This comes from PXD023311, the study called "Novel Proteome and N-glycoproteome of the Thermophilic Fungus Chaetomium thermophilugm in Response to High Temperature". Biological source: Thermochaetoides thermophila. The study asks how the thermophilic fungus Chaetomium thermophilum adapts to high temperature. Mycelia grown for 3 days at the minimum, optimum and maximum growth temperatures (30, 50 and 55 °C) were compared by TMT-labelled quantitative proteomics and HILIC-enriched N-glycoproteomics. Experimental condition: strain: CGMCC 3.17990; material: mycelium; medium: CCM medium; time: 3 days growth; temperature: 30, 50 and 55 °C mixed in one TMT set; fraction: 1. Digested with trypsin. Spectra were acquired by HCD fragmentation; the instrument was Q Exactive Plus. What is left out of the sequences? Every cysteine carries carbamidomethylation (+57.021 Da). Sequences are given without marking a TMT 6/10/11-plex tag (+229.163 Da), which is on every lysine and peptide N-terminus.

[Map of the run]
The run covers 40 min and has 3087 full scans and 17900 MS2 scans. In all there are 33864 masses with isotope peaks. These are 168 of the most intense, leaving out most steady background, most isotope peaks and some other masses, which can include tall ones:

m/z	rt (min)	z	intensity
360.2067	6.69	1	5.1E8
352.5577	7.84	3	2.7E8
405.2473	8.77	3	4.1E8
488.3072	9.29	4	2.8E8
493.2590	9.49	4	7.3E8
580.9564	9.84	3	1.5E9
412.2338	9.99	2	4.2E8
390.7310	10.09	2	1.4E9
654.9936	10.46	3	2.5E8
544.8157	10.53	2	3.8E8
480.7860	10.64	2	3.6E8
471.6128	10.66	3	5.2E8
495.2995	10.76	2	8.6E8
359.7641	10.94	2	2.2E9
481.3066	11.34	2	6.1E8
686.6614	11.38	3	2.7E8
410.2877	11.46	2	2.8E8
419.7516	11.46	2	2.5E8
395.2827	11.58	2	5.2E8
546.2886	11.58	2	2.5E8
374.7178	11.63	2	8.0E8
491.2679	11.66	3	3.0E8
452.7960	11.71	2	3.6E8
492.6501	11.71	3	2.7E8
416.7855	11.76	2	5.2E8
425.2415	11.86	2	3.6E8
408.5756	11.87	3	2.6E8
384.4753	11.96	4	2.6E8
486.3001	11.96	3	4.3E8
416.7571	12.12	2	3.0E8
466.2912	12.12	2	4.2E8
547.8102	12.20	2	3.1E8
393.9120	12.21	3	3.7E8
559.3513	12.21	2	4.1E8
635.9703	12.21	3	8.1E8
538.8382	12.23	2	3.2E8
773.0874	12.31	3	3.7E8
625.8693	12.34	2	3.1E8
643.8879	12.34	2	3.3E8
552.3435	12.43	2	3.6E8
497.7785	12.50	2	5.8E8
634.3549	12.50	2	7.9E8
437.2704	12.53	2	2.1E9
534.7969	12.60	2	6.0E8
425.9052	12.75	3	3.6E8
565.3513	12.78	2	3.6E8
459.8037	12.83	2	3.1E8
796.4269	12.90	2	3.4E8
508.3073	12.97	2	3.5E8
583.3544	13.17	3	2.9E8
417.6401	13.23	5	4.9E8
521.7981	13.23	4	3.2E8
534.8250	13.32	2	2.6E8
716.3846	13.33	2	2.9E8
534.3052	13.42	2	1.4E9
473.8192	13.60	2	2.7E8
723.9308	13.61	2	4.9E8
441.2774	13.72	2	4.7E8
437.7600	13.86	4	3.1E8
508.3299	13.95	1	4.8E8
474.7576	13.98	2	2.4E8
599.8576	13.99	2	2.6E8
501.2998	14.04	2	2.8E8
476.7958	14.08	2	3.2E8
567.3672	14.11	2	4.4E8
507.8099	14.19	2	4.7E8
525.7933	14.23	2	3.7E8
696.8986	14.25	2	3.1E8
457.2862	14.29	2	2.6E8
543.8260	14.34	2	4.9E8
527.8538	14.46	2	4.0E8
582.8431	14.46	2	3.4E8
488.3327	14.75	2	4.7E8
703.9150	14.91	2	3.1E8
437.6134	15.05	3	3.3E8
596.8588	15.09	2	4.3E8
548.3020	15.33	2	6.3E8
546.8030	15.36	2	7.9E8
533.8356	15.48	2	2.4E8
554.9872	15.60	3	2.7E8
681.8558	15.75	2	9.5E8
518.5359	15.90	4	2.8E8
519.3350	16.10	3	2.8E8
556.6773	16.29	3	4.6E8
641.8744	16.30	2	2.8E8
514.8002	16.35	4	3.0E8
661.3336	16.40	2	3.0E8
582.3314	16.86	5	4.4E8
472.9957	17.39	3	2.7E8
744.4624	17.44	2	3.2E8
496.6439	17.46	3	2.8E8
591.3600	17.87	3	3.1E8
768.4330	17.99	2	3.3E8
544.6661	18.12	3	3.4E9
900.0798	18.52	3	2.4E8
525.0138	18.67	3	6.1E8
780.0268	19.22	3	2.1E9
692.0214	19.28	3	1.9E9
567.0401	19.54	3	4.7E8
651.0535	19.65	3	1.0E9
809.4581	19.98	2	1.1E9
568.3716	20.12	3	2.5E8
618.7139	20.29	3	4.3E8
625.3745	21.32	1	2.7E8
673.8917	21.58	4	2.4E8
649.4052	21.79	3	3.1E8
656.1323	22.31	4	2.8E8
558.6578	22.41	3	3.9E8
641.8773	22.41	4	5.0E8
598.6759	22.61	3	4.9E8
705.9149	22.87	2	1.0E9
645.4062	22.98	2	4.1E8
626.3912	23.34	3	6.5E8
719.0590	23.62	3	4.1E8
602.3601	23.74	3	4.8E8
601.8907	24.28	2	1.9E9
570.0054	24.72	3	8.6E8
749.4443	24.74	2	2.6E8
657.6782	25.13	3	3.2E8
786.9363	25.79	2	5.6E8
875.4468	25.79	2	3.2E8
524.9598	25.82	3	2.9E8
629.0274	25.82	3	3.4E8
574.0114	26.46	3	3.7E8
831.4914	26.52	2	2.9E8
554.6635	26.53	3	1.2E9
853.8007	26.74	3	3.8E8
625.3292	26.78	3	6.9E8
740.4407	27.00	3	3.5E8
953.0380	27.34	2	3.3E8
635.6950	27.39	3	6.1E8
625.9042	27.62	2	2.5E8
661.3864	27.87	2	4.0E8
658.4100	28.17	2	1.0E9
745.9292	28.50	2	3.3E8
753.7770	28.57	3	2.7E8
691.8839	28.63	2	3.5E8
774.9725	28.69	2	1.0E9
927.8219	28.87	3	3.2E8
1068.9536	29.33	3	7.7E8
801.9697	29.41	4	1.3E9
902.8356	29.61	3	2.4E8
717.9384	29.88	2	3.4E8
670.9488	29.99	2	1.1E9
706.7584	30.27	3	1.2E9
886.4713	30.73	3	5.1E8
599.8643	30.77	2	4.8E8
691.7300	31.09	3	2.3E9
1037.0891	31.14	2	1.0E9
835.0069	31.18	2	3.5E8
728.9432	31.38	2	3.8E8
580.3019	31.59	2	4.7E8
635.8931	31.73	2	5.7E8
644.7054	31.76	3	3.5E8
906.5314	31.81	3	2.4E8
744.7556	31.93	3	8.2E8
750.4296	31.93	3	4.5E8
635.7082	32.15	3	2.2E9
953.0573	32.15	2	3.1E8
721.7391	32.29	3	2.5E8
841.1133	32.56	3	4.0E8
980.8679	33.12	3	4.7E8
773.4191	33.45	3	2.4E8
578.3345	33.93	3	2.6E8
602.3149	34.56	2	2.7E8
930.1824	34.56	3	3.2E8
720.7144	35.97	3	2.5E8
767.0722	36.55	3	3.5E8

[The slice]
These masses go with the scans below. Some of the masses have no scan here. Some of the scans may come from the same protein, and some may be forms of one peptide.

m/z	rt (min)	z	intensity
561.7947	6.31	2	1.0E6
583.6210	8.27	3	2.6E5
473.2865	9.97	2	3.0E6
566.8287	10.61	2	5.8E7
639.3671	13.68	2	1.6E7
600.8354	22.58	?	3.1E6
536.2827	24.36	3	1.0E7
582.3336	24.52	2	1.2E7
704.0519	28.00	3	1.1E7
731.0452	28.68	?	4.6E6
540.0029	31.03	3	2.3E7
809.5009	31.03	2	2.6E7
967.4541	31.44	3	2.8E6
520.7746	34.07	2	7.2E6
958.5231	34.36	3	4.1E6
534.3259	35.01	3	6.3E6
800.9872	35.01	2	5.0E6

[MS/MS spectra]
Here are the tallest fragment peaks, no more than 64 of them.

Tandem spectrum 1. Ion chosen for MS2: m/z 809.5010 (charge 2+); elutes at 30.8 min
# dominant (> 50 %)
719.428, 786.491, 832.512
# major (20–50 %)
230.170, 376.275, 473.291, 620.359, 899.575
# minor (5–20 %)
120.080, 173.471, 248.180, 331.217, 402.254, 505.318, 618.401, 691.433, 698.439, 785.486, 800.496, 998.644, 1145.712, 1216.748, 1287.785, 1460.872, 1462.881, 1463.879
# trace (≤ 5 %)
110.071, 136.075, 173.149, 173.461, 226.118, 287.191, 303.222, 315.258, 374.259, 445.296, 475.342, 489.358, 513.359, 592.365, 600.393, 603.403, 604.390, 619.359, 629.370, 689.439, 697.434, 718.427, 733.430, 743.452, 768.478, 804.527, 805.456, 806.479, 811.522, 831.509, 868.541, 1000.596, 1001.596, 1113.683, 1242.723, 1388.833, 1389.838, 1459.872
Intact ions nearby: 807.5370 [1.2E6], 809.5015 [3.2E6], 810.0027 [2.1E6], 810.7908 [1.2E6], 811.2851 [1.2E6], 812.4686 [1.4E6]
Putative peptide: TAAFVIPALEK (almost certain)
From: ATP-dependent RNA helicase DHH1 (CTHT_0018310, G0S2S5, Chaetomium thermophilum)
Ion assignments: 120.08 imm. F; 230.17 intact tag; 303.22 a_1; 331.22 b_1; 374.26 a_2; 376.28 y_1; 402.25 b_2; 445.30 a_3; 473.29 b_3; 505.32 y_2; 592.37 a_4; 600.39 y_3-18; 618.40 y_3; 620.36 b_4; 689.44 y_4; 691.43 a_5; 719.43 b_5; 768.48 y_5-18; 786.49 y_5; 800.50 p-18^2+; 832.51 b_6; 899.58 y_6; 998.64 y_7; 1000.60 b_8; 1001.60 b_8 13C; 1113.68 b_9; 1145.71 y_8; 1216.75 y_9; 1242.72 b_10; 1287.79 y_10

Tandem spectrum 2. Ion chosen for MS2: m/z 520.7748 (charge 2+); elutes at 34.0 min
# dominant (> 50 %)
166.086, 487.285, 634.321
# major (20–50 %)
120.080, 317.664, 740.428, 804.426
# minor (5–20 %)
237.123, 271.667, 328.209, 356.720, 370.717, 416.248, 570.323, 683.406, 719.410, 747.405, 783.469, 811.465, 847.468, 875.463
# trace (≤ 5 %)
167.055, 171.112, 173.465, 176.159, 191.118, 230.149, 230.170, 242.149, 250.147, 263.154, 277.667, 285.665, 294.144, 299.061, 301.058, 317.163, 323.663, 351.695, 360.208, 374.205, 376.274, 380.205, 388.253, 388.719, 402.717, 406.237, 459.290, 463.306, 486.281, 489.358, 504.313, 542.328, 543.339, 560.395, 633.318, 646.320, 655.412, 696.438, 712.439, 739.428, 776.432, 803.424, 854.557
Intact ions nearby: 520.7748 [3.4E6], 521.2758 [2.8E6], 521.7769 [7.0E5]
Putative peptide: no confident match

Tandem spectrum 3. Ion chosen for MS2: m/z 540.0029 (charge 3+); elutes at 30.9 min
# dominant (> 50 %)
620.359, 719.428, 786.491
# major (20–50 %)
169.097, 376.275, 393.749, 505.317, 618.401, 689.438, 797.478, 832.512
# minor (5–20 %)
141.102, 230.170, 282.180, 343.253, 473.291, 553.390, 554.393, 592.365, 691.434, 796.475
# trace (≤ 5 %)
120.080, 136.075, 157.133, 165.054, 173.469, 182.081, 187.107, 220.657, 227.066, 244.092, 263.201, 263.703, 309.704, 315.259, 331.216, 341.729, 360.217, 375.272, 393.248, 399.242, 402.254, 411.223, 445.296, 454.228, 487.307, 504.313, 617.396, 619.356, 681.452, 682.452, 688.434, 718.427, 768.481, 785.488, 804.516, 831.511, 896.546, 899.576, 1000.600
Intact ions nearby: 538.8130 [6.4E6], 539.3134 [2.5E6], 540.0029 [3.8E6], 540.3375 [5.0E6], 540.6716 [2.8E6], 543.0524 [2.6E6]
Same neutral mass as scan 1, in a different charge state and at about the same time. The peaks in common include that scan's b_6, b_8, y_1, y_2, y_3, y_4, y_5 and y_6.
Putative peptide: TAAFVIPALEK (almost certain)
From: ATP-dependent RNA helicase DHH1 (CTHT_0018310, G0S2S5, Chaetomium thermophilum)
Ion assignments: 120.08 imm. F; 141.10 internal PA-28; 169.10 internal PA; 230.17 intact tag; 282.18 internal IPA; 309.70 y_3^2+; 331.22 b_1; 376.28 y_1; 393.75 y_5^2+; 402.25 b_2; 411.22 internal PALE; 445.30 a_3; 473.29 b_3; 487.31 y_2-18; 505.32 y_2; 592.37 a_4; 618.40 y_3; 620.36 b_4; 689.44 y_4; 691.43 a_5; 719.43 b_5; 768.48 y_5-18; 786.49 y_5; 804.52 a_6; 832.51 b_6; 899.58 y_6; 1000.60 b_8

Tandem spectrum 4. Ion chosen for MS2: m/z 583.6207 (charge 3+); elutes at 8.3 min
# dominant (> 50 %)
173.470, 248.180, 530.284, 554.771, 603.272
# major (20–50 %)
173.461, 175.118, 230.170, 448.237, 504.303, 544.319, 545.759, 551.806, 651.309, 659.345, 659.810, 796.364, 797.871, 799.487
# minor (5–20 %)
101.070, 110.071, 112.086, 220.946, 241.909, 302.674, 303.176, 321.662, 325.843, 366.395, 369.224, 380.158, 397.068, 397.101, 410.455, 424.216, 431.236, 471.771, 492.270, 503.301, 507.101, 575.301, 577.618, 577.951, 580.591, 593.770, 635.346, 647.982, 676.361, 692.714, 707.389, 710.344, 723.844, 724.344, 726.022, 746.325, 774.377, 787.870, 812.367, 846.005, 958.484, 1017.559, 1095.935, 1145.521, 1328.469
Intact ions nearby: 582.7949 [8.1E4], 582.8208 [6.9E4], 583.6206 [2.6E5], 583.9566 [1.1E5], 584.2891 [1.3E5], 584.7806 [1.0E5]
Putative peptide: W[+31.9898]RNEQDDLQQR (highly likely)
From: AB hydrolase-1 domain-containing protein (CTHT_0000460, G0RXU9, Chaetomium thermophilum)
Ion assignments: 101.07 imm. Q; 112.09 imm. R-17; 175.12 y_1; 230.17 intact tag; 302.67 b_2^2+; 303.18 y_2; 321.66 y_5-17^2+; 424.22 b_4^2+; 431.24 y_3; 448.24 b_1; 544.32 y_4; 545.76 b_6^2+; 577.62 p-18^3+; 577.95 p-17^3+; 603.27 b_7^2+; 651.31 y_10^2+; 659.35 y_5; 659.81 b_8^2+; 723.84 b_9^2+; 724.34 b_9^2+ 13C; 774.38 y_6; 787.87 b_10^2+; 1145.52 y_9

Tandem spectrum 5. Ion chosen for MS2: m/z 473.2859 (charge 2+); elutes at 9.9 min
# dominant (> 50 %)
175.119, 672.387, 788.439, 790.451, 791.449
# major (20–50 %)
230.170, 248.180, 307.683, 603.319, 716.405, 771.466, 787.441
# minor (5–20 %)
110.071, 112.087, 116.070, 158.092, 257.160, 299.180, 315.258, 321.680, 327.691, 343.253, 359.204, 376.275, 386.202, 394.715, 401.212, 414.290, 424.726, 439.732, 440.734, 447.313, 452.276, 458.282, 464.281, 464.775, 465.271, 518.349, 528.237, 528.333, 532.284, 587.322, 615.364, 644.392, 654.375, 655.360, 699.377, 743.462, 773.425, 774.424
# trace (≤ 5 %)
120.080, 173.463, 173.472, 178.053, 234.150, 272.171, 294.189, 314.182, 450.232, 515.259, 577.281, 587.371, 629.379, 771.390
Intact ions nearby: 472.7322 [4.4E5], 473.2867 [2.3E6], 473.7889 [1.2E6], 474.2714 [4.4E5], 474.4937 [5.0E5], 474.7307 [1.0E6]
Putative peptide: LANSGVR (almost certain)
From: AB hydrolase-1 domain-containing protein (CTHT_0000460, G0RXU9, Chaetomium thermophilum)
Ion assignments: 112.09 imm. R-17; 158.09 y_1-17; 175.12 y_1; 230.17 intact tag; 257.16 y_2-17; 314.18 y_3-17; 315.26 a_1; 343.25 b_1; 401.21 y_4-17; 414.29 b_2; 464.28 p-18^2+; 464.78 p-17^2+; 515.26 y_5-17; 528.33 b_3; 532.28 y_5; 587.37 a_4; 603.32 y_6; 615.36 b_4; 644.39 a_5; 654.38 b_5-18; 655.36 b_5-17; 672.39 b_5

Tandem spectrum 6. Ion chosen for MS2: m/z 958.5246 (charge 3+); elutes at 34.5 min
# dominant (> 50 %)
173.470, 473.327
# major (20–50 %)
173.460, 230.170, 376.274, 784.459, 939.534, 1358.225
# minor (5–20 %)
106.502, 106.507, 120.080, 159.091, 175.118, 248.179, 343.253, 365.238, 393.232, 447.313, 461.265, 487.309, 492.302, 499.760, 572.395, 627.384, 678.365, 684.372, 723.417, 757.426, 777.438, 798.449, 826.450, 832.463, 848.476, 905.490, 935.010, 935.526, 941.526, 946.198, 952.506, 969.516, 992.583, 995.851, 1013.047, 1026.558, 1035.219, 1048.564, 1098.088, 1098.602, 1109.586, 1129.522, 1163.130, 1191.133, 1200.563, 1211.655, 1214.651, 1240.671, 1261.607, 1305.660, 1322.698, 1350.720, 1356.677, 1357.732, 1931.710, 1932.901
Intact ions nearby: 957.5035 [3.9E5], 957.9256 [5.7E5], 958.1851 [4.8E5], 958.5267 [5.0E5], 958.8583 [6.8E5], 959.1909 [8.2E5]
Putative peptide: YVGEVAGVGEDKFQLFASAITGR picked at isotope +1 (highly likely)
From: ABC1 atypical kinase-like domain-containing protein (CTHT_0062970, G0SE96, Chaetomium thermophilum)
Ion assignments: 120.08 imm. F; 175.12 y_1; 230.17 intact tag; 365.24 a_1; 393.23 b_1; 492.30 b_2; 678.37 b_4; 777.44 b_5; 784.46 y_12^2+; 848.48 b_6; 905.49 b_7; 935.01 y_15^2+; 935.53 y_9; 952.51 p-17^3+; 969.52 b_14^2+; 1013.05 y_17^2+; 1048.56 y_18^2+; 1098.09 y_19^2+; 1191.13 y_21^2+; 1240.67 y_22^2+; 1305.66 b_11

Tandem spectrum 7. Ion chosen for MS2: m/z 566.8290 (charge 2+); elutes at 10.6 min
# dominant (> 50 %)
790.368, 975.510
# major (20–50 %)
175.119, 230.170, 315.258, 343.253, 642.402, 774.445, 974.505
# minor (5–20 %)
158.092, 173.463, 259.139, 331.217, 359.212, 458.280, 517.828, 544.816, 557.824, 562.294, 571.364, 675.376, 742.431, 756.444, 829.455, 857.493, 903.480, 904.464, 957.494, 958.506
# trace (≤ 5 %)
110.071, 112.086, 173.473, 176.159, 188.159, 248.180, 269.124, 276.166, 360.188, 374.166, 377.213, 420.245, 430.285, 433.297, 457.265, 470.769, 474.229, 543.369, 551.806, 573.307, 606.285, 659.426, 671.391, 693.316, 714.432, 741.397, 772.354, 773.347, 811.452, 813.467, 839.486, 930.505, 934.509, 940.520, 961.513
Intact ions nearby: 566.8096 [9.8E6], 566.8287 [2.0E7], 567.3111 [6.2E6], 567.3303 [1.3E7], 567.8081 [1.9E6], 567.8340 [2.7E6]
Putative peptide: EVIANTTR (almost certain)
From: Putative vesicle transport V-snare protein (CTHT_0060490, G0SF19, Chaetomium thermophilum)
Ion assignments: 112.09 imm. R-17; 158.09 y_1-17; 175.12 y_1; 230.17 intact tag; 259.14 y_2-17; 276.17 y_2; 331.22 a_1; 359.21 b_1; 360.19 y_3-17; 377.21 y_3; 430.29 a_2; 458.28 b_2; 474.23 y_4-17; 543.37 a_3; 557.82 p-18^2+; 562.29 y_5; 571.36 b_3; 642.40 b_4; 675.38 y_6; 756.44 b_5; 774.45 y_7; 839.49 b_6-18; 857.49 b_6; 940.52 b_7-18
Likely also present: LPSSGASER/2 at m/z 566.81, with 606.29 y_6; 671.39 b_5; 693.32 y_7; 742.43 b_6; 790.37 y_8; 829.46 b_7; 958.51 b_8

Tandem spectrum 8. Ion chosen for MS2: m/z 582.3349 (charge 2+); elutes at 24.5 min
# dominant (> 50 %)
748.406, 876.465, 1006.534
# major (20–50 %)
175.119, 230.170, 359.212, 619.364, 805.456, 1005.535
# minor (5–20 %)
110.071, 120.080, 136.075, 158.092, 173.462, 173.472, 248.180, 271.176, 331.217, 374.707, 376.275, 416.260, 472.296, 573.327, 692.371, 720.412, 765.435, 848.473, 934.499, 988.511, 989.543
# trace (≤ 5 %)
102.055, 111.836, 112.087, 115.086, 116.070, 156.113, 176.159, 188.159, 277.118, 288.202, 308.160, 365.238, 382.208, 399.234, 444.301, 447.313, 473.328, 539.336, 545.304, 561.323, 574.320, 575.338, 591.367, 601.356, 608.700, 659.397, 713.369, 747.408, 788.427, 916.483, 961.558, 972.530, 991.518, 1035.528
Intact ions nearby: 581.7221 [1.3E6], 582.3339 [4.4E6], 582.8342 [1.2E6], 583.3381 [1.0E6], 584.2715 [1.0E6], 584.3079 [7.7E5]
Putative peptide: ELFEQLR (almost certain)
From: BHLH domain-containing protein (CTHT_0009000, G0S073, Chaetomium thermophilum)
Ion assignments: 102.06 imm. E; 112.09 imm. R-17; 120.08 imm. F; 158.09 y_1-17; 175.12 y_1; 230.17 intact tag; 271.18 y_2-17; 277.12 internal FE; 288.20 y_2; 331.22 a_1; 359.21 b_1; 399.23 y_3-17; 416.26 y_3; 444.30 a_2; 472.30 b_2; 545.30 y_4; 573.33 p-18^2+; 591.37 a_3; 601.36 b_3-18; 619.36 b_3; 692.37 y_5; 720.41 a_4; 748.41 b_4; 788.43 y_6-17; 805.46 y_6; 848.47 a_5; 876.47 b_5; 961.56 a_6; 972.53 b_6-17; 989.54 b_6

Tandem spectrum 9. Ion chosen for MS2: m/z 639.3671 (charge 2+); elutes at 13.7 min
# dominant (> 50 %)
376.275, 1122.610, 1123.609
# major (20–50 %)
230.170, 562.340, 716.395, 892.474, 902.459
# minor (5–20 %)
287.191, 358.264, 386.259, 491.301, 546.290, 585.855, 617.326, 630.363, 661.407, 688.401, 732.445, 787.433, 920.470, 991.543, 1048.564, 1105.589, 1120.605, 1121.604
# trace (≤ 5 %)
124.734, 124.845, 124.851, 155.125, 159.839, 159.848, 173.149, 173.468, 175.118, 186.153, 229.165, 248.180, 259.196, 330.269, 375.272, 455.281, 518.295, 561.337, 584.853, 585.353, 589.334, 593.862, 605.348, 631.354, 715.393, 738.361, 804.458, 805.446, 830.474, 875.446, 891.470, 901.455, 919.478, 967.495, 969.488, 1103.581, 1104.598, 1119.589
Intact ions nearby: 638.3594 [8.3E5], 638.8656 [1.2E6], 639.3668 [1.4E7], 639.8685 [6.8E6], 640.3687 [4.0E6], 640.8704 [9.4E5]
Putative peptide: GVCAVADK (almost certain)
From: Peptide hydrolase (CTHT_0050060, G0SBF2, Chaetomium thermophilum)
Ion assignments: 230.17 intact tag; 259.20 a_1; 287.19 b_1; 358.26 a_2; 376.28 y_1; 386.26 b_2; 491.30 y_2; 518.30 a_3; 546.29 b_3; 562.34 y_3; 589.33 a_4; 617.33 b_4; 630.36 p-18^2+; 661.41 y_4; 688.40 a_5; 716.40 b_5; 732.45 y_5; 787.43 b_6; 875.45 y_6-17; 892.47 y_6; 902.46 b_7; 991.54 y_7

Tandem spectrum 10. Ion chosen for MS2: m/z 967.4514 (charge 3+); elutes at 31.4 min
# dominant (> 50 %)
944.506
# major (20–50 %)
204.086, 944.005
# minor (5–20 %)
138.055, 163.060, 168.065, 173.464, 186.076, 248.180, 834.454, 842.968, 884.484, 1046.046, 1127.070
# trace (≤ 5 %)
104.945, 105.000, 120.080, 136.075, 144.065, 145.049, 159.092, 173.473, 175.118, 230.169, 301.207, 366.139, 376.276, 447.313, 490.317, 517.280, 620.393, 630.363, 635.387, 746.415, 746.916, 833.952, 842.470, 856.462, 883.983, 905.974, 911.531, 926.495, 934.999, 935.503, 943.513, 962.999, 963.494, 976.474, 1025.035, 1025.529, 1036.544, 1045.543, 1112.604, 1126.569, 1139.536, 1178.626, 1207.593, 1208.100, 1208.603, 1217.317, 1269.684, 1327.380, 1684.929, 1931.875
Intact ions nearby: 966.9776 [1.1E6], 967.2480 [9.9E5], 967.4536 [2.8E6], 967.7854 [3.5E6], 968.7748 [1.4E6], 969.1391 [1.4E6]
Putative peptide: unknown

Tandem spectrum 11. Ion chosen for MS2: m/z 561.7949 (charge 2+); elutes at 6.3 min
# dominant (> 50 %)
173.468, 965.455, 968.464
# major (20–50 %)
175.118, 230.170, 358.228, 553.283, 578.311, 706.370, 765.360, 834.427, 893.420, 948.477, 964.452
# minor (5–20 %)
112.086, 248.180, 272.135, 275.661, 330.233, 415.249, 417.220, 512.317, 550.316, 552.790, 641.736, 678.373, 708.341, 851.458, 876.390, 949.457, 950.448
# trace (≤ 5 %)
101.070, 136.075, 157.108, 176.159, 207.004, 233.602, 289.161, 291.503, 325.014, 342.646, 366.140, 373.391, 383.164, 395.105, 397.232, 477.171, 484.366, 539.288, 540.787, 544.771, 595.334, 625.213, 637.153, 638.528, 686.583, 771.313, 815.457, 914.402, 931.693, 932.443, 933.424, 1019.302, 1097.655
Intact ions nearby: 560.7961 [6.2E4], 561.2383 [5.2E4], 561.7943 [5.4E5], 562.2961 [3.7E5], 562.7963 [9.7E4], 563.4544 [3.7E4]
Putative peptide: QGYQQNR (almost certain)
From: ATP-dependent RNA helicase DHH1 (CTHT_0018310, G0S2S5, Chaetomium thermophilum)
Ion assignments: 101.07 imm. Q; 112.09 imm. R-17; 136.08 imm. Y; 157.11 y_1-18; 175.12 y_1; 230.17 intact tag; 272.14 y_2-17; 289.16 y_2; 330.23 a_1; 358.23 b_1; 415.25 b_2; 417.22 y_3; 550.32 a_3; 552.79 p-18^2+; 553.28 p-17^2+; 578.31 b_3; 678.37 a_4; 706.37 b_4; 708.34 y_5; 765.36 y_6; 834.43 b_5; 948.48 b_6

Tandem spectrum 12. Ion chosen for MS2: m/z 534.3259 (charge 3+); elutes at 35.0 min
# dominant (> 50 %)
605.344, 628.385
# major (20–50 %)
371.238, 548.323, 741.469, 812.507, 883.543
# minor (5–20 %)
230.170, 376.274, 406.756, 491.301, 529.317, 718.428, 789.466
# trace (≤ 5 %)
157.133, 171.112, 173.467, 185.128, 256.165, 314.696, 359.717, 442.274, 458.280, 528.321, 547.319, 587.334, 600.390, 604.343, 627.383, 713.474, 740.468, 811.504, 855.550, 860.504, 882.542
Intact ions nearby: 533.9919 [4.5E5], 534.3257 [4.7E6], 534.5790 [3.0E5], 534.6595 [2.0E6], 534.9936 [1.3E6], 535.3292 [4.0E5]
Putative peptide: LDAVLAALGGDK (almost certain)
From: 1-(5-phosphoribosyl)-5-[(5-phosphoribosylamino)methylideneamino] imidazole-4-carboxamide isomerase (CTHT_0024590, G0S5F2, Chaetomium thermophilum)
Ion assignments: 157.13 internal LA-28; 171.11 internal AV; 185.13 internal LA; 230.17 intact tag; 256.17 internal LAA; 359.72 y_5^2+; 376.27 y_1; 458.28 b_2; 491.30 y_2; 528.32 p-18^3+; 529.32 b_3; 548.32 y_3; 587.33 y_4-18; 600.39 a_4; 605.34 y_4; 628.39 b_4; 713.47 a_5; 718.43 y_5; 741.47 b_5; 789.47 y_6; 812.51 b_6; 855.55 a_7; 860.50 y_7; 883.54 b_7

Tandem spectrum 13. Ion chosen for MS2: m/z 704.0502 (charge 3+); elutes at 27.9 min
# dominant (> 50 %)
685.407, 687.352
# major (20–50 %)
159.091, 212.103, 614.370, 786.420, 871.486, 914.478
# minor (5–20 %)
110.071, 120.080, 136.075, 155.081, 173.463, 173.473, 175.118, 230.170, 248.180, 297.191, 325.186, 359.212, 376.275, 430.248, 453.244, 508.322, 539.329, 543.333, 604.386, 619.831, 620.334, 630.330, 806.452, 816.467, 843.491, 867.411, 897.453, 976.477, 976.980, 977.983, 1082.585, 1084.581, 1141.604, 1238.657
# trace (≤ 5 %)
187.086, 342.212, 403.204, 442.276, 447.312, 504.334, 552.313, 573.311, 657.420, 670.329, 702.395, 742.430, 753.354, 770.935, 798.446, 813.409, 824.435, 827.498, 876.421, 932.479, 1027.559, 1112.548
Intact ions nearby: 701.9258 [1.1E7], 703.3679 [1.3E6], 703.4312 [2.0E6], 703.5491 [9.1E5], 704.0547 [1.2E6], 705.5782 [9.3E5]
Putative peptide: EALAAWPGGLQVGGGINDR (more likely than not)
From: 1-(5-phosphoribosyl)-5-[(5-phosphoribosylamino)methylideneamino] imidazole-4-carboxamide isomerase (CTHT_0024590, G0S5F2, Chaetomium thermophilum), if the peptide is right
Ion assignments: 159.09 imm. W; 175.12 y_1; 212.10 internal PGG; 230.17 intact tag; 325.19 internal PGGL; 359.21 b_1; 430.25 b_2; 453.24 internal PGGLQ; 543.33 b_3; 552.31 internal PGGLQV; 614.37 b_4; 670.33 y_7-18; 685.41 b_5; 843.49 a_6; 871.49 b_6; 897.45 y_9-18; 1082.59 b_9

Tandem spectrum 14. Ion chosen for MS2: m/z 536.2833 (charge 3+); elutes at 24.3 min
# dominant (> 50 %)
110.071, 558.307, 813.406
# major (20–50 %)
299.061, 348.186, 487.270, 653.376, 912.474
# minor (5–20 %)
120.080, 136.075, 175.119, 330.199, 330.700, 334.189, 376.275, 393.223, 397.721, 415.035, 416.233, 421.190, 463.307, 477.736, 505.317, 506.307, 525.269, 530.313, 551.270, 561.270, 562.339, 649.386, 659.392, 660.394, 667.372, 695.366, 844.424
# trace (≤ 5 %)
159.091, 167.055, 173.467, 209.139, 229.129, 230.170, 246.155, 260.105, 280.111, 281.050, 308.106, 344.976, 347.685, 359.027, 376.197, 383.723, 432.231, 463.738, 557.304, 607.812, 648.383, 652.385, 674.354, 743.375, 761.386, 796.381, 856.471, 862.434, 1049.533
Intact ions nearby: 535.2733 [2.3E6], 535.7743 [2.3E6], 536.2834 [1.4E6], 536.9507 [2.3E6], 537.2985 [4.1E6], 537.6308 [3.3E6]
Putative peptide: ADAAHVCFLFAR (almost certain)
From: Protein transport protein sec16 (CTHT_0067660, G0SGV0, Chaetomium thermophilum)
Ion assignments: 110.07 imm. H; 120.08 imm. F; 175.12 y_1; 229.13 y_2-17; 230.17 intact tag; 246.16 y_2; 260.11 internal VC; 280.11 internal CF-28; 308.11 internal CF; 348.19 b_5^2+; 376.20 y_3-17; 393.22 y_3; 397.72 b_6^2+; 416.23 b_2; 421.19 internal CFL; 477.74 b_7^2+; 487.27 b_3; 506.31 y_4; 525.27 y_8^2+; 530.31 a_4; 551.27 b_8^2+; 558.31 b_4; 607.81 b_9^2+; 653.38 y_5; 667.37 a_5; 695.37 b_5; 796.38 y_6-17; 813.41 y_6; 912.47 y_7; 1049.53 y_8

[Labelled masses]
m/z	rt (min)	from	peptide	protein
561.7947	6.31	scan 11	QGYQQNR	ATP-dependent RNA helicase DHH1 (G0S2S5)
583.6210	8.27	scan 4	W[+31.9898]RNEQDDLQQR	AB hydrolase-1 domain-containing protein (G0RXU9)
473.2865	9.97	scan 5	LANSGVR	AB hydrolase-1 domain-containing protein (G0RXU9)
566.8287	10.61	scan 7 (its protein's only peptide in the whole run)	EVIANTTR	Putative vesicle transport V-snare protein (G0SF19) (rests on one peptide)
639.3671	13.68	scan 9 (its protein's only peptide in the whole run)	GVCAVADK	Peptide hydrolase (G0SBF2) (rests on one peptide)
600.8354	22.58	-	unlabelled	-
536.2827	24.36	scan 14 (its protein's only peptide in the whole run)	ADAAHVCFLFAR	Protein transport protein sec16 (G0SGV0) (rests on one peptide)
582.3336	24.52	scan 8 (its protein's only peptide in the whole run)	ELFEQLR	BHLH domain-containing protein (G0S073) (rests on one peptide)
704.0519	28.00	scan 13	EALAAWPGGLQVGGGINDR (uncertain)	1-(5-phosphoribosyl)-5-[(5-phosphoribosylamino)methylideneamino] imidazole-4-carboxamide isomerase (G0S5F2), if the peptide is right
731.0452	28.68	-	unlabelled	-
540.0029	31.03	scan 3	TAAFVIPALEK	ATP-dependent RNA helicase DHH1 (G0S2S5)
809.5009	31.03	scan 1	TAAFVIPALEK	ATP-dependent RNA helicase DHH1 (G0S2S5)
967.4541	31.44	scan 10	unlabelled	-
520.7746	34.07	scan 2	unlabelled	-
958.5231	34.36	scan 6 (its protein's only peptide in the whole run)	YVGEVAGVGEDKFQLFASAITGR picked at isotope +1	ABC1 atypical kinase-like domain-containing protein (G0SE96) (rests on one peptide)
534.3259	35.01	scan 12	LDAVLAALGGDK	1-(5-phosphoribosyl)-5-[(5-phosphoribosylamino)methylideneamino] imidazole-4-carboxamide isomerase (G0S5F2)
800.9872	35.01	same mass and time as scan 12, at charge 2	LDAVLAALGGDK	1-(5-phosphoribosyl)-5-[(5-phosphoribosylamino)methylideneamino] imidazole-4-carboxamide isomerase (G0S5F2)

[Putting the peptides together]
- Scans 1, 3 and 11: 2 peptides of ATP-dependent RNA helicase DHH1 (CTHT_0018310, G0S2S5, Chaetomium thermophilum). These scans cover residues 93-103 and 501-507 of its 554 residues.
- Scans 4 and 5: 2 peptides of AB hydrolase-1 domain-containing protein (CTHT_0000460, G0RXU9, Chaetomium thermophilum). These scans cover residues 66-72 and 361-371 of its 403 residues.